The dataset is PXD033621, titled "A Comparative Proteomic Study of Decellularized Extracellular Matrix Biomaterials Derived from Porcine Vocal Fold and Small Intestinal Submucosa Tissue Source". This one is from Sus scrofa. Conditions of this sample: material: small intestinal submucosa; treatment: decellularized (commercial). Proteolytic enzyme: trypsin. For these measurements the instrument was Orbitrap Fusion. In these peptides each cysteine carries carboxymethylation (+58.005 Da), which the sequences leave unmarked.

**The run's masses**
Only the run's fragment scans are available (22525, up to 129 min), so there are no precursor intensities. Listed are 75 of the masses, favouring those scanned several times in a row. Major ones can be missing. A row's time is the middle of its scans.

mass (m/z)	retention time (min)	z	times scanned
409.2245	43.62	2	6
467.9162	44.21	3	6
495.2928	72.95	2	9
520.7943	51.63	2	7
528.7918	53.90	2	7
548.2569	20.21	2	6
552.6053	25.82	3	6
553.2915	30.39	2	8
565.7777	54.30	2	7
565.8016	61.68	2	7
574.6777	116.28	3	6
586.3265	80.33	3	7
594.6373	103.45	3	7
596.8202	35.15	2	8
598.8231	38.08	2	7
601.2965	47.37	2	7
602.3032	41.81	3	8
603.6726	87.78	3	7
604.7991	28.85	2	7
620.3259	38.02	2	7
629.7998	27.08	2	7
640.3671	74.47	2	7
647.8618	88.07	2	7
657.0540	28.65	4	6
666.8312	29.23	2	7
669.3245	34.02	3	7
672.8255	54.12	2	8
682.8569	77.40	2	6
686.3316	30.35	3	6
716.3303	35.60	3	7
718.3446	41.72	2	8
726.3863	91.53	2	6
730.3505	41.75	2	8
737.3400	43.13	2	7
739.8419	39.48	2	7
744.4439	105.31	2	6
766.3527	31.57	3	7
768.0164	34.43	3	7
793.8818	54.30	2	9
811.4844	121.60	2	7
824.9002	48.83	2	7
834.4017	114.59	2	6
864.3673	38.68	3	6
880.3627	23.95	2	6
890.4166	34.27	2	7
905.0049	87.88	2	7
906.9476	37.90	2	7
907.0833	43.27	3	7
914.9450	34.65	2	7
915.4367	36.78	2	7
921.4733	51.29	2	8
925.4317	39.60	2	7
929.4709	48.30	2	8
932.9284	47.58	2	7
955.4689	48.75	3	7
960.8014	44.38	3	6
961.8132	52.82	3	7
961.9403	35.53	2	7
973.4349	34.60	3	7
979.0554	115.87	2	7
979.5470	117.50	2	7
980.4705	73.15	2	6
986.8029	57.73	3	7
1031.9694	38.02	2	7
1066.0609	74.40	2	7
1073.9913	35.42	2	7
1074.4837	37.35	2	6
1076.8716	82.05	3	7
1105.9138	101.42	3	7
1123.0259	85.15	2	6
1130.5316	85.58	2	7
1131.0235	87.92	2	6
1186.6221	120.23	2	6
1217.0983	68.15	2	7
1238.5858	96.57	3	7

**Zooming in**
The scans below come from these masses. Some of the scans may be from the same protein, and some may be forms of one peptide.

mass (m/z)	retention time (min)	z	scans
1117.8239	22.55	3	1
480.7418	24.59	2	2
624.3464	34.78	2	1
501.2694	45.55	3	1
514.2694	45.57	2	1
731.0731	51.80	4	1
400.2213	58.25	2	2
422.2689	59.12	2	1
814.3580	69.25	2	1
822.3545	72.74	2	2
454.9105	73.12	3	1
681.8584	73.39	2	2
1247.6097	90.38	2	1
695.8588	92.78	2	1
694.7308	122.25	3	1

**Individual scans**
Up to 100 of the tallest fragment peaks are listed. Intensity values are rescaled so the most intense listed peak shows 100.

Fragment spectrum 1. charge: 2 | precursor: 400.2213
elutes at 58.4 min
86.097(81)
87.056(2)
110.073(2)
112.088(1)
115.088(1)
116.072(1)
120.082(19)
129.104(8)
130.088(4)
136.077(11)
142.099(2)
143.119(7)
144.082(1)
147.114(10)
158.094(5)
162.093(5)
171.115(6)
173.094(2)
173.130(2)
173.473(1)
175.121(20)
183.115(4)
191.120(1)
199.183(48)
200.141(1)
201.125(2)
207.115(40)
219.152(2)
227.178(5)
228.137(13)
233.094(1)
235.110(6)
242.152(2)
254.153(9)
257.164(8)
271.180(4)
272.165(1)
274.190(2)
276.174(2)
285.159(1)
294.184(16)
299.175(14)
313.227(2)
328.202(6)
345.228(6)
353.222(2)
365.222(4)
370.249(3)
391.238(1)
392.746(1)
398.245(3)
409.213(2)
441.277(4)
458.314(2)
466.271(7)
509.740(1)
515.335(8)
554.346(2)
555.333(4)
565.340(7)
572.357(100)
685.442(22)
Interpreted peaks: y1 +K = 147.114, y2 +F = 294.184, y3 +A = 365.222, y4 +T = 466.271, y5 +V = 565.340, b2 +SF = 235.110, y1-H2O = 129.104, y1-NH3 = 130.088, y2-H2O = 276.174, a2 = 207.115, int. VTA-H2O = 254.153, int. VTA = 272.165, imm F = 120.082
Best hit: SFVTAFK, probable

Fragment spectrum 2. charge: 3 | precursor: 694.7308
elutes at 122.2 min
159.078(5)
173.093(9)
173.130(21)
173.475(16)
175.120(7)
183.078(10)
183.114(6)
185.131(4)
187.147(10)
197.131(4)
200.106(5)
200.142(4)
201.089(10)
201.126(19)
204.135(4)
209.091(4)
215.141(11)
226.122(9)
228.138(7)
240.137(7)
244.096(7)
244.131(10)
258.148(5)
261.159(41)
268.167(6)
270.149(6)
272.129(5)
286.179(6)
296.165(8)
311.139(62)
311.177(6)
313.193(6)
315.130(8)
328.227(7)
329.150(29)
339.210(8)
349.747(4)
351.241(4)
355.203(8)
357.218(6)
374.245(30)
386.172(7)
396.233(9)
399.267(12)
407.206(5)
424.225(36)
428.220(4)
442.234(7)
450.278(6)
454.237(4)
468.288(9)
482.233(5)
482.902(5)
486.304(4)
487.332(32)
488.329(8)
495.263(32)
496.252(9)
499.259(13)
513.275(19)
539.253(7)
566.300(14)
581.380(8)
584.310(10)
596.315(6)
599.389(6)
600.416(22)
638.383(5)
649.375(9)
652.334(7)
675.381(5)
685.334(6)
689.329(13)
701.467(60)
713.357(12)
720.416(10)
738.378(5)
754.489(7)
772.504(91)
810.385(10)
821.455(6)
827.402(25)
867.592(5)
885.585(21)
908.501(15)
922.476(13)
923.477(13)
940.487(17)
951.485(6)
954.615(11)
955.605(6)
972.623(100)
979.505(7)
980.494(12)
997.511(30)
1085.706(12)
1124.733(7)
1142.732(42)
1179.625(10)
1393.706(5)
Interpreted peaks: y2 +NK = 261.159, y3 +L = 374.245, y4 +L = 487.332, y5 +L = 600.416, y6 +T = 701.467, y7 +A = 772.504, y8 +L = 885.585, y9 +S = 972.623, y10 +I = 1085.706, y11 +G = 1142.732, b2 +EA = 201.089, b3 +Q = 329.150, b4 +L = 442.234, b5 +A = 513.275, b6 +A = 584.310, b7 +E = 713.357, b8 +N = 827.402, b9 +L = 940.487, b10 +G = 997.511, y2-NH3 = 244.131, y3-NH3 = 357.218, y7-H2O = 754.489, y9-H2O = 954.615, y9-NH3 = 955.605, b2-H2O = 183.078, b3-H2O = 311.139, b4-H2O = 424.225, b5-H2O = 495.263, b5-NH3 = 496.252, b6-H2O = 566.300, b9-H2O = 922.476, b10-H2O = 979.505, b12-H2O = 1179.625, a2 = 173.093, int. IS-CO = 173.130, int. IS-H2O = 183.114, int. LA = 185.131, int. TL-CO = 187.147, int. TL-H2O = 197.131, int. AQ = 200.106, int. NL-CO = 200.142, int. IS = 201.126, int. TL = 215.141, int. NL = 228.138, int. GIS-H2O = 240.137, int. EN = 244.096, int. GIS = 258.148, int. LAT-H2O = 268.167, int. AAE = 272.129, int. LAT = 286.179, int. AQL = 313.193, int. TLL = 328.227, int. AAEN = 386.172, int. LATL = 399.267, int. AENL = 428.220, b9-H2O isotope = 923.477
Best hit: EAQLAAENLGISLATLLLNK, confident

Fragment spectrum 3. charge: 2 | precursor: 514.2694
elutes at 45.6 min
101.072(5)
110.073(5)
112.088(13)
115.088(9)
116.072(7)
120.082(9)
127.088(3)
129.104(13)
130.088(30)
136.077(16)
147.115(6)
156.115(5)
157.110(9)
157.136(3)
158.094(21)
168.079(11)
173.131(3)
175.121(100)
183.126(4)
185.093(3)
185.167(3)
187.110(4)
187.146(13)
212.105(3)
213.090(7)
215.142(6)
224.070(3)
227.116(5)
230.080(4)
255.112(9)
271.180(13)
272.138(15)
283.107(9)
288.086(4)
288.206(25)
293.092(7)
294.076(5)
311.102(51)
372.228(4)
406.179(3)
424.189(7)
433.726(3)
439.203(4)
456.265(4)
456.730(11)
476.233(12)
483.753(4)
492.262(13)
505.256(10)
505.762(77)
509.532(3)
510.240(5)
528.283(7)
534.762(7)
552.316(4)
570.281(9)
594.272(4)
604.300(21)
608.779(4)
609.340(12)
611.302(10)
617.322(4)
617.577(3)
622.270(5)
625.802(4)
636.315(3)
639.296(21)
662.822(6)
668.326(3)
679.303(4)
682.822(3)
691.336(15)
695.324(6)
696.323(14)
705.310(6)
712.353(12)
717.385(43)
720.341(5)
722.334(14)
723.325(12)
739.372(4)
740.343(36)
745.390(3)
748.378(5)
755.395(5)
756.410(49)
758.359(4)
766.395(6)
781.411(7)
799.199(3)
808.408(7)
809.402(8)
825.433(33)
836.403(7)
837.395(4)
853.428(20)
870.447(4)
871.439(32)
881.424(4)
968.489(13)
Interpreted peaks: y1 +R = 175.121, y2 +L = 288.206, y4 +YT = 552.316, y5 +G = 609.340, y6 +F = 756.410, y7 +D = 871.439, b2 +RD = 272.138, b4 +FG = 476.233, b5 +Y = 639.296, b6 +T = 740.343, b7 +L = 853.428, y1-H2O = 157.110, y1-NH3 = 158.094, y2-NH3 = 271.180, y3-NH3 = 372.228, b2-NH3 = 255.112, b5-NH3 = 622.270, b6-H2O = 722.334, b6-NH3 = 723.325, b7-NH3 = 836.403, a5 = 611.302, a6 = 712.353, a7 = 825.433, precursor-NH3++ = 505.762, int. TL-CO = 187.146, int. TL = 215.142, imm R-NH3 = 112.088, imm F = 120.082, imm Y = 136.077
Best hit: RDFGYTLR, confident

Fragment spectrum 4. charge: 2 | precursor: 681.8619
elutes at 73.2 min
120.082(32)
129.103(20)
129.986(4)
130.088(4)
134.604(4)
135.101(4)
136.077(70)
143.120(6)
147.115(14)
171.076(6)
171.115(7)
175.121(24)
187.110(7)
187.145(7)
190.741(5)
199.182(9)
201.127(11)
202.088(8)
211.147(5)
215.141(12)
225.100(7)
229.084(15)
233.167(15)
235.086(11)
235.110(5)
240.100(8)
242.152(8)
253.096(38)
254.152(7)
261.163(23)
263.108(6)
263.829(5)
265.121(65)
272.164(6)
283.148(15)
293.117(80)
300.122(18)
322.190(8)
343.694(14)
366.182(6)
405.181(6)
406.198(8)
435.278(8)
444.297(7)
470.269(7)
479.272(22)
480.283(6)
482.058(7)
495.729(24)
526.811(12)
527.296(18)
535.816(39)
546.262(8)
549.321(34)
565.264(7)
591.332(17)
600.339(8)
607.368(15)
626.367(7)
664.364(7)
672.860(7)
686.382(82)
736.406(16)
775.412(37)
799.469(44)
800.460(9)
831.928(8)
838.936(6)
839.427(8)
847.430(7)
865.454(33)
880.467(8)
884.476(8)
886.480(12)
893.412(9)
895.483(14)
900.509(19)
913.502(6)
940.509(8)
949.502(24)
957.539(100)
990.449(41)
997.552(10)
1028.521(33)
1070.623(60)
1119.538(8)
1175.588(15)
Interpreted peaks: y1 +R = 175.121, y2 +F = 322.190, y3 +L = 435.278, y4 +N = 549.321, y5 +H = 686.382, y5++ = 343.694, y6 +I = 799.469, y7 +T = 900.509, y8 +G = 957.539, y8++ = 479.272, y9 +L = 1070.623, y9++ = 535.816, y10++ +E = 600.339, b2 +YE = 293.117, b3 +L = 406.198, y8-NH3 = 940.509, y8-H2O++ = 470.269, y9-H2O++ = 526.811, y9-NH3++ = 527.296, y10-H2O++ = 591.332, b5-H2O = 546.262, a2 = 265.121, precursor-H2O++ = 672.860, int. LG-CO = 143.120, int. LG = 171.115, int. TI-CO = 187.145, int. TI = 215.141, int. LF-CO = 233.167, int. LGT-H2O = 254.152, int. LF = 261.163, int. LGT = 272.164, imm F = 120.082, imm Y = 136.077
Best hit: YELGTIHNLFR, confident

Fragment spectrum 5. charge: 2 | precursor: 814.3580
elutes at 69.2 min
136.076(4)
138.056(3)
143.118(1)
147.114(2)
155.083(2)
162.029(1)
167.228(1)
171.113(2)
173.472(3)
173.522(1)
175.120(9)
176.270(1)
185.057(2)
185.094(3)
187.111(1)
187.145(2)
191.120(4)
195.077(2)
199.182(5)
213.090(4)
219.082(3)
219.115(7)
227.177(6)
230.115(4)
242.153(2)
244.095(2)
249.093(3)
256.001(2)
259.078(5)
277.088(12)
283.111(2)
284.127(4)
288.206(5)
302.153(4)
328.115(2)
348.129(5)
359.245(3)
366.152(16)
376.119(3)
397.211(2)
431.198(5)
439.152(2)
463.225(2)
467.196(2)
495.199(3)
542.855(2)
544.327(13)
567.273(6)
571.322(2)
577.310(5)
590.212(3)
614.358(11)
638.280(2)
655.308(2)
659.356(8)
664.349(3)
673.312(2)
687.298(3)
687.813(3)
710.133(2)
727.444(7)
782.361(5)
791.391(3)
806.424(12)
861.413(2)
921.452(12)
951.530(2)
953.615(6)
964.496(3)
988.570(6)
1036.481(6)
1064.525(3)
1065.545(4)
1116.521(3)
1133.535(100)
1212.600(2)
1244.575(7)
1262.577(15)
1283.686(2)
Interpreted peaks: y1 +R = 175.120, y2 +L = 288.206, y3 +A = 359.245, y5 +AN = 544.327, y6 +D = 659.356, y7 +F = 806.424, y8 +D = 921.452, y9 +D = 1036.481, y10 +P = 1133.535, y10++ = 567.273, y11 +E = 1262.577, b2 +FA = 219.115, b3 +M(+15.99) = 366.152, b4 +E = 495.199, y11-H2O = 1244.575, b3-CH4SO = 302.153, b4-CH4SO = 431.198, a2 = 191.120, precursor-CH4SO++ = 782.361, int. PD-CO = 185.094, int. PD = 213.090, int. AM(+15.99) = 219.082, int. M(+15.99)E-CO = 249.093, int. M(+15.99)E-H2O = 259.078, int. M(+15.99)E = 277.088, int. PDD = 328.115, int. AM(+15.99)E = 348.129, int. PDDFD = 590.212
Best hit: FAM(+15.99)EPDDFDANALR, confident

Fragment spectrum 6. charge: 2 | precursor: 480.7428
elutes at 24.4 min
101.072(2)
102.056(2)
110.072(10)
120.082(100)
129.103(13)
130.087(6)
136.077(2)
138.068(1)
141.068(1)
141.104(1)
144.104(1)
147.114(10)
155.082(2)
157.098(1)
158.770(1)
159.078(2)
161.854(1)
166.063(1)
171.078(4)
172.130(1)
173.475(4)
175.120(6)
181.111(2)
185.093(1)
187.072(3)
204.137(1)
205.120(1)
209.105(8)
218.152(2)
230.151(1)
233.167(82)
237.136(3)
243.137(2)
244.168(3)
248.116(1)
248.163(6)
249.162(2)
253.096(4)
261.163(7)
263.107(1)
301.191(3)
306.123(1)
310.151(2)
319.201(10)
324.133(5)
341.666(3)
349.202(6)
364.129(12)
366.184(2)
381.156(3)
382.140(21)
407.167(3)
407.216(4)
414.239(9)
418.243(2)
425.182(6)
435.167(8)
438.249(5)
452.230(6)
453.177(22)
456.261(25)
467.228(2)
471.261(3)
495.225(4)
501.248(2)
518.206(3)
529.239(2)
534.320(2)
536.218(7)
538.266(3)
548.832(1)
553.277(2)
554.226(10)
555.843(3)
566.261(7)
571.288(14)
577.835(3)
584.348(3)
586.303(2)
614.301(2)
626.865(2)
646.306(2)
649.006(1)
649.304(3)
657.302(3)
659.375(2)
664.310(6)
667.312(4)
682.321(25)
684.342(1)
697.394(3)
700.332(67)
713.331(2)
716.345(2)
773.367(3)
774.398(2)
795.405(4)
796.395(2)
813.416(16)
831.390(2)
Interpreted peaks: y1 +K = 147.114, y2 +T = 248.163, y3 +A = 319.201, y4 +H = 456.261, y5 +D = 571.288, y6 +E = 700.332, y7 +I = 813.416, y7++ = 407.216, b2 +FI = 261.163, b6 = 713.331, y1-H2O = 129.103, y1-NH3 = 130.087, y2-H2O = 230.151, y3-H2O = 301.191, y4-H2O = 438.249, y5-H2O = 553.277, y6-H2O = 682.321, y6-H2O++ = 341.666, y7-H2O = 795.405, y7-NH3 = 796.395, a2 = 233.167, int. HA-CO = 181.111, int. HA = 209.105, int. IE = 243.137, int. DH = 253.096, int. DHA = 324.133, int. EDH-H2O = 364.129, int. EDH = 382.140, int. DHAT = 425.182, int. EDHA = 453.177, int. IEDH = 495.225, imm E = 102.056, imm H = 110.072, imm F = 120.082
Best hit: FIEDHATK, confident

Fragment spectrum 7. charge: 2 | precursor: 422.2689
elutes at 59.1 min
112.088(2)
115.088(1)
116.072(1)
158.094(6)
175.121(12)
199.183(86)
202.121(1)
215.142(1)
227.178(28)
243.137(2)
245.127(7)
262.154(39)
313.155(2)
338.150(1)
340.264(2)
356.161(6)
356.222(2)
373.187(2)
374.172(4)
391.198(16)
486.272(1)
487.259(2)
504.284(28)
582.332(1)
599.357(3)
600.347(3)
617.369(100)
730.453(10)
Interpreted peaks: y1 +R = 175.121, y5 = 617.369, y6 +L = 730.453, b2 +LL = 227.178, b3 +E = 356.222, y1-NH3 = 158.094, y5-H2O = 599.357, y5-NH3 = 600.347, a2 = 199.183, int. LE-CO = 215.142, int. LE = 243.137, imm R-NH3 = 112.088
Best hit: LLESLIR, likely

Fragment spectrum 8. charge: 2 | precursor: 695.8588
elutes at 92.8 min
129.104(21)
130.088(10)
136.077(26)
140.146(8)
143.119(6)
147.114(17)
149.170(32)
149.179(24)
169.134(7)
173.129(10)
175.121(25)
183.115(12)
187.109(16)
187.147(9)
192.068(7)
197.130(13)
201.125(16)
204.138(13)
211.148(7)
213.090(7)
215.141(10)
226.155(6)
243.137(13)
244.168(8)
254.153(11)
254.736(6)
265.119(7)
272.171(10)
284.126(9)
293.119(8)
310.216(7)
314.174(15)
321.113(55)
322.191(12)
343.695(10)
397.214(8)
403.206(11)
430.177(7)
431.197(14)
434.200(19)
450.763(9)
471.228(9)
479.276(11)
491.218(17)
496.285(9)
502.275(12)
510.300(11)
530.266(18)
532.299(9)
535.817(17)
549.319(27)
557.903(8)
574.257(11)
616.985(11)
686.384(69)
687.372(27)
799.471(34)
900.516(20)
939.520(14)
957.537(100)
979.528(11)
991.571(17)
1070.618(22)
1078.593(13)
Relative to scan 4, the neutral mass is about 27.99 Da heavier. Shared peaks include scan 4's y5, y5++, y6, y7, y8, y8++, y9 and y9++. Shifted by that mass: scan 4's b2 to 321.113, b3 to 434.200.
Interpreted peaks: y1 +R = 175.121, y2 +F = 322.191, y4 +NL = 549.319, y5 +H = 686.384, y5++ = 343.695, y6 +I = 799.471, y7 +T = 900.516, y7++ = 450.763, y8 +G = 957.537, y8++ = 479.276, y9 +L = 1070.618, y9++ = 535.817, b1 +(+27.99)-Y = 192.068, b2 +E = 321.113, b3 +L = 434.200, b4 +G = 491.218, y4-NH3 = 532.299, y8-H2O = 939.520, b5-H2O = 574.257, a2 = 293.119, int. TI-CO = 187.147, int. TI-H2O = 197.130, int. TI = 215.141, int. EL = 243.137, imm Y = 136.077
Best hit: (+27.99)-YELGTIHNLFR, probable

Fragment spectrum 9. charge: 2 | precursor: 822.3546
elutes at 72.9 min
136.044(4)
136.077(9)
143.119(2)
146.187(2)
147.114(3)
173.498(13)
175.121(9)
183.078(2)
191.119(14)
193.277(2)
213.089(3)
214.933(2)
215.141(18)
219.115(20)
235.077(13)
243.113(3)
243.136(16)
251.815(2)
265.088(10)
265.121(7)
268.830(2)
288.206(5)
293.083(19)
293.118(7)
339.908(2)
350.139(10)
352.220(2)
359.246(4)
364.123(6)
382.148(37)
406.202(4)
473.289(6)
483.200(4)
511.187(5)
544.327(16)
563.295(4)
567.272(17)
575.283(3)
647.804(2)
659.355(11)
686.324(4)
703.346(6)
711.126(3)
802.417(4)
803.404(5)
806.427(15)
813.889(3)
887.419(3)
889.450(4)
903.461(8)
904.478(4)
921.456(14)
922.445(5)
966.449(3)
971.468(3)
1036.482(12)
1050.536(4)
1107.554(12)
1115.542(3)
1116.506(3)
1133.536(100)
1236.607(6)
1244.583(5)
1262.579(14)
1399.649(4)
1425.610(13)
Relative to scan 5, the neutral mass is about 15.99 Da heavier. Shared peaks include that scan's y5, y6, y7, y8, y9, y10, y10++ and y11. Moved by the same mass: scan 5's b3 to 382.148, b4 to 511.187.
Interpreted peaks: y1 +R = 175.121, y2 +L = 288.206, y3 +A = 359.246, y4 +N = 473.289, y5 +A = 544.327, y6 +D = 659.355, y7 +F = 806.427, y8 +D = 921.456, y9 +D = 1036.482, y10 +P = 1133.536, y10++ = 567.272, y11 +E = 1262.579, y12 +M(+31.99) = 1425.610, b2 +FA = 219.115, b3 +M(+31.99) = 382.148, b4 +E = 511.187, y10-NH3 = 1116.506, a2 = 191.119, a4 = 483.200, int. PD = 213.089, int. AM(+31.99) = 235.077, int. M(+31.99)E-CO = 265.088, int. M(+31.99)E = 293.083, int. AM(+31.99)E = 364.123
Best hit: FAM(+31.99)EPDDFDANALR, probable

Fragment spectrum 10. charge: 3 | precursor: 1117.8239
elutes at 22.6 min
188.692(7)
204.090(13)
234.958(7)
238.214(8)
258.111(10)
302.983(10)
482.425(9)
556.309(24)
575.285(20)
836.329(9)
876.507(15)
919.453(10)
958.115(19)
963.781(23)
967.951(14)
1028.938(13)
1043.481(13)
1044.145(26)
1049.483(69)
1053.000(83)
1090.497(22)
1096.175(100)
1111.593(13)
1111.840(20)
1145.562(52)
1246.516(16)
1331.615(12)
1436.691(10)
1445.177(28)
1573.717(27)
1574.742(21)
Interpreted peaks: -
Best hit: unidentified

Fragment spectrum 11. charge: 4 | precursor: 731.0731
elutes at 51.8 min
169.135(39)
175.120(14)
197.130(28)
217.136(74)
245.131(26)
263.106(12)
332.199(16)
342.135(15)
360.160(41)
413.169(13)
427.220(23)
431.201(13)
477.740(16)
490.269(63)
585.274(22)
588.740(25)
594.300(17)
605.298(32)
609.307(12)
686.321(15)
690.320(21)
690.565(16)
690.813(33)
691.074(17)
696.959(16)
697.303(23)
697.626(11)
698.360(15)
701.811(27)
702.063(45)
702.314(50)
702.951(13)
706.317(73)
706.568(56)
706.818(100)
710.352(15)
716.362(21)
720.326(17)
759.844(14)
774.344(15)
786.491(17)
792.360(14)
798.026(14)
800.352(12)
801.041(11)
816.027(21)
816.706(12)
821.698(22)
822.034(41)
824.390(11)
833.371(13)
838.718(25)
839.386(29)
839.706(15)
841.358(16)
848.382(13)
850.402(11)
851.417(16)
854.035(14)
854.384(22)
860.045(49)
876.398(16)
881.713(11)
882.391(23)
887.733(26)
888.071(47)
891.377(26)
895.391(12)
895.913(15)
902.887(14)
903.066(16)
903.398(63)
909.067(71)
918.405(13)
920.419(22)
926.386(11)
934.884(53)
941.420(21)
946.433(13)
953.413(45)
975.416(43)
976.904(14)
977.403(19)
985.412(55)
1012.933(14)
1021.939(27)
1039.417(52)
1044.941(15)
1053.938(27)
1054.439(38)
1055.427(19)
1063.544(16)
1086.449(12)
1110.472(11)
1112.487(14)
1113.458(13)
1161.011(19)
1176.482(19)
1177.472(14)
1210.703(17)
Interpreted peaks: y3 +GQK = 332.199, y5 +GT = 490.269, y6 +D = 605.298, y7 +D = 720.326, y10 +GM(+15.99)D = 1039.417, y11 +H = 1176.482, y11++ = 588.740, y17++ = 891.377, y18++ +S = 934.884, y19++ +T = 985.412, y20++ +H = 1053.938, y21++ +L = 1110.472, y22++ +T = 1161.011, y22+++ = 774.344, y23+++ +A = 798.026, y24+++ +A = 821.698, y25+++ +D = 860.045, y26+++ +F = 909.067, y27+++ +P = 941.420, y27++++ = 706.317, b2 +VP = 197.130, y7-H2O = 702.314, y10-CH4SO = 975.416, y18-CH4SO++ = 902.887, y18-NH3++ = 926.386, y19-CH4SO++ = 953.413, y19-NH3++ = 976.904, y20-CH4SO++ = 1021.939, y20-H2O++ = 1044.941, a2 = 169.135, int. PFD = 360.160, int. PFDA = 431.201, y27++++ isotope = 706.568, y27++++ 2nd isotope = 706.818, y24+++ isotope = 822.034, y19-NH3++ isotope = 977.403, y20++ isotope = 1054.439
Best hit: VPFDAATLHTSTAM(+31.99)AAQHGM(+15.99)DDDGTGQK, probable

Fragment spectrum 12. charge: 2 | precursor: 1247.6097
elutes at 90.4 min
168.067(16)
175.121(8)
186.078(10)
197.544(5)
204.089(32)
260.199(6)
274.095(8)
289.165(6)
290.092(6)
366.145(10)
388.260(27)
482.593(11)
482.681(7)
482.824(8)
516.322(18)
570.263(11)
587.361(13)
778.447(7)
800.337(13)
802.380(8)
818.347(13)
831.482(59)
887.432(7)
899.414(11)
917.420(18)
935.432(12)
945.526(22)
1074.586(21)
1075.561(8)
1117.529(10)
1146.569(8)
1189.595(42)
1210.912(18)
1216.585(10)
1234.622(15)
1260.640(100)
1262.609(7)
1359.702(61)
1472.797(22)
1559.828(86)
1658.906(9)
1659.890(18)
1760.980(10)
Interpreted peaks: y2 +LK = 260.199, y4 +GA = 388.260, y5 +Q = 516.322, y6 +A = 587.361, y8 +PF = 831.482, y9 +N = 945.526, y10 +E = 1074.586, y11 +D = 1189.595, y12 +A = 1260.640, y13 +V = 1359.702, y14 +L = 1472.797, y15 +S = 1559.828, y16 +V = 1658.906, b10 = 935.432, b13 +SLV = 1234.622, b7-H2O = 570.263, b9-H2O = 818.347, b10-H2O = 917.420, b12-H2O = 1117.529, b13-H2O = 1216.585
Best hit: VSN(+0.98)GAGTM(+15.99)TVSLVADENPFAQGALK, probable

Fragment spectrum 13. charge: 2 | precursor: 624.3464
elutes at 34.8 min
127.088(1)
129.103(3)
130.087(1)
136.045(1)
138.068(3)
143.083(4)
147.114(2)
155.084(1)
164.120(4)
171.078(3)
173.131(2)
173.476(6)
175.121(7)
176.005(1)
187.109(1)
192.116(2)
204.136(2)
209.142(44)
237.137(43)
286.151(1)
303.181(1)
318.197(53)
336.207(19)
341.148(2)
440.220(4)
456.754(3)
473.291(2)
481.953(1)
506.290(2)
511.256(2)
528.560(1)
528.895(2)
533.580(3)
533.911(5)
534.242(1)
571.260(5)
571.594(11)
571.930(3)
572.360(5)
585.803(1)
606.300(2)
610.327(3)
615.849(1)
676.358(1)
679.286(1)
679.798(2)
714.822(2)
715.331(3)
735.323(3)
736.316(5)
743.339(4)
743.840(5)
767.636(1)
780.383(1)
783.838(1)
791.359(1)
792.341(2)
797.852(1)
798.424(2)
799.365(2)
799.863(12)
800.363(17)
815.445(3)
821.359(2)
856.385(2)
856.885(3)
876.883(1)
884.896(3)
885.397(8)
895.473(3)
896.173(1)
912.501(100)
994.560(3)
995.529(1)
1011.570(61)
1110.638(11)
Interpreted peaks: y1 +R = 175.121, y2 +Q = 303.181, y4 +AV = 473.291, y5 +V = 572.360, y7 +NE = 815.445, y8 +P = 912.501, y8++ = 456.754, y9 +V = 1011.570, y9++ = 506.290, y10 +V = 1110.638, b2 +HV = 237.137, b3 +V = 336.207, y2-NH3 = 286.151, y7-NH3 = 798.424, y8-NH3 = 895.473, b3-H2O = 318.197, a2 = 209.142, int. PNE = 341.148, int. VPNE = 440.220, int. PNEVA = 511.256, int. PNEVAV = 610.327
Best hit: HVVPNEVAVQR, confident

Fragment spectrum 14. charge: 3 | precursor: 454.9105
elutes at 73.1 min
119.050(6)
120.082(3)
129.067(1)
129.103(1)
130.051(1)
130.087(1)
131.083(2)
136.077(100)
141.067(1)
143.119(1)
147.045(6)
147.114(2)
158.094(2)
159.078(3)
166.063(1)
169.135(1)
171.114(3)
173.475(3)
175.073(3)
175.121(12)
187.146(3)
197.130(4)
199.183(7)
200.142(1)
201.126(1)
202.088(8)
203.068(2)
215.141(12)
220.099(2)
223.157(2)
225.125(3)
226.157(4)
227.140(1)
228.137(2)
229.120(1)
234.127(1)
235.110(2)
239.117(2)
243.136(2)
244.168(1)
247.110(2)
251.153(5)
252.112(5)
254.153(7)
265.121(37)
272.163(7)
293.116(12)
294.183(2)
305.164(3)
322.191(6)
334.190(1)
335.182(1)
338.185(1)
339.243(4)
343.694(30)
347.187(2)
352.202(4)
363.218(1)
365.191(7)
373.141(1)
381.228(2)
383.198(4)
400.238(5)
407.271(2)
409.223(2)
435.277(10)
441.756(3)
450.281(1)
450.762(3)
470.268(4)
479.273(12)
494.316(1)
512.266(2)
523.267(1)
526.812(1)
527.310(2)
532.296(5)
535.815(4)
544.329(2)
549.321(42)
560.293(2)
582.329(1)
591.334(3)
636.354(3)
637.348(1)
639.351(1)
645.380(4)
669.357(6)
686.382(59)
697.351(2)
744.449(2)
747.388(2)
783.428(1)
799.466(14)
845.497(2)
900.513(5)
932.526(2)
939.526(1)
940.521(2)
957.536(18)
The same neutral mass as scan 4, in a different charge state and at about the same time. The peaks in common include that scan's y4, y5, y5++, y6, y7, y8, y8++ and y9++.
Interpreted peaks: y1 +R = 175.121, y2 +F = 322.191, y3 +L = 435.277, y4 +N = 549.321, y5 +H = 686.382, y5++ = 343.694, y6 +I = 799.466, y6++ = 400.238, y7 +T = 900.513, y7++ = 450.762, y8 +G = 957.536, y8++ = 479.273, y9++ +L = 535.815, b2 +YE = 293.116, y1-NH3 = 158.094, y2-NH3 = 305.164, y4-NH3 = 532.296, y5-NH3 = 669.357, y5-NH3++ = 335.182, y7-H2O++ = 441.756, y8-H2O = 939.526, y8-H2O++ = 470.268, y9-H2O++ = 526.812, y10-H2O++ = 591.334, a2 = 265.121, int. GT-CO = 131.083, int. GT-H2O = 141.067, int. LG-CO = 143.119, int. GT = 159.078, int. LG = 171.114, int. TI-CO = 187.146, int. TI-H2O = 197.130, int. NL-CO = 200.142, int. TI = 215.141, int. IH-CO = 223.157, int. EL-H2O = 225.125, int. NL = 228.137, int. EL = 243.136, int. IH = 251.153, int. HN = 252.112, int. LGT-H2O = 254.153, int. LGT = 272.163, int. TIH-H2O = 334.190, int. TIH = 352.202, int. GTIH = 409.223, int. HNLF = 512.266, imm F = 120.082, imm Y = 136.077, y9-H2O++ isotope = 527.310
Best hit: YELGTIHNLFR, confident
Likely interfering peptide: LLDSSTVTHLFK (3+, m/z 454.25): y1 = 147.114, y2 = 294.183, y3 = 407.271, y4 = 544.329, y5 = 645.380, y6 = 744.449, y7 = 845.497, y8 = 932.526

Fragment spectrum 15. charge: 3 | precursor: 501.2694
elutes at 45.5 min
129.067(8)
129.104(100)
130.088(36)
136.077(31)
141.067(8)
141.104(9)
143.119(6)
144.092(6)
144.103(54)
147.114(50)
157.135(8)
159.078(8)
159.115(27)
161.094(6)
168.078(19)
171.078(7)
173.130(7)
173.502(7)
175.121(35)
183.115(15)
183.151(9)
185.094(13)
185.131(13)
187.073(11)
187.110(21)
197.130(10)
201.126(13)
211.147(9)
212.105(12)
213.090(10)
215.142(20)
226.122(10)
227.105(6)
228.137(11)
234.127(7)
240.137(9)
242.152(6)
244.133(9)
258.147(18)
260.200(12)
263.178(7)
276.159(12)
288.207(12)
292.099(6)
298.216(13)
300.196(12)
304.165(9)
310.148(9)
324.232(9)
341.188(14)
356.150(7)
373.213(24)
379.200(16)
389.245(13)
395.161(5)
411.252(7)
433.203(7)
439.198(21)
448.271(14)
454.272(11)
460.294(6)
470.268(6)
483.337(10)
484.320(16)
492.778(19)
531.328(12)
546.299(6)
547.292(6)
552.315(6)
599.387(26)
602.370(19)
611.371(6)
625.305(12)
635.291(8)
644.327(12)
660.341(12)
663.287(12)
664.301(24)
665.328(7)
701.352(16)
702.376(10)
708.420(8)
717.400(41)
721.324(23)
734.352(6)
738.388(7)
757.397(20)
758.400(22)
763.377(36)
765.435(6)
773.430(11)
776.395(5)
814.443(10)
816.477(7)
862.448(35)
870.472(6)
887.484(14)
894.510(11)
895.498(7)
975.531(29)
Interpreted peaks: y1 +K = 147.114, y2 +E = 276.159, y3 +P = 373.213, y5 +M(+31.99)Q = 664.301, y6 +V = 763.377, y7 +V = 862.448, y8 +L = 975.531, y9++ +K = 552.315, b2 +VS = 187.110, y1-H2O = 129.104, y1-NH3 = 130.088, y2-H2O = 258.147, b8-NH3++ = 411.252, a2 = 159.115, int. PDK = 341.188, int. PDKL = 454.272
Best hit: VSPDKLVVM(+31.99)QPEK, probable

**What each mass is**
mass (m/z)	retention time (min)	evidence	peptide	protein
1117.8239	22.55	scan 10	unknown	-
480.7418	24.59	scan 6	FIEDHATK	Protein disulfide-isomerase (A0A8D0U721)
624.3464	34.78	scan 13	HVVPNEVAVQR	GSN
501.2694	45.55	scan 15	VSPDKLVVM(+31.99)QPEK	Protein disulfide-isomerase (A0A8D0U721)
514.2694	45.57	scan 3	RDFGYTLR	SERPIND1
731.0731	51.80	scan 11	VPFDAATLHTSTAM(+31.99)AAQHGM(+15.99)DDDGTGQK	GSN
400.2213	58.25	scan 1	SFVTAFK	Protein disulfide-isomerase (A0A8D0U721)
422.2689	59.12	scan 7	LLESLIR (uncertain)	-
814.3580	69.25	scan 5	FAM(+15.99)EPDDFDANALR	Protein disulfide-isomerase (A0A8D0U721)
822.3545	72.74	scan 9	FAM(+31.99)EPDDFDANALR	Protein disulfide-isomerase (A0A8D0U721)
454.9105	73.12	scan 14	YELGTIHNLFR	SERPIND1
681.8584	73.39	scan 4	YELGTIHNLFR	SERPIND1
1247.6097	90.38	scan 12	VSN(+0.98)GAGTM(+15.99)TVSLVADENPFAQGALK	GSN
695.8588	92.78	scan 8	(+27.99)-YELGTIHNLFR	SERPIND1
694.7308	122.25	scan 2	EAQLAAENLGISLATLLLNK	HMBS

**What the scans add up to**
- Scans 1, 5, 6, 9 and 15: 4 peptides of Protein disulfide-isomerase (A0A8D0U721). These scans cover residues 396-408, 532-552 and 676-683 of its 691 residues.
- Scans 3, 4, 8 and 14: 2 peptides of Serpin family D member 1 (SERPIND1, A0A8D0JJ69). These scans cover residues 211-221 and 230-237 of its 517 residues.
- Scans 11, 12 and 13: 3 peptides of Gelsolin (GSN, P20305). These scans cover residues 168-178, 293-317 and 410-437 of its 772 residues.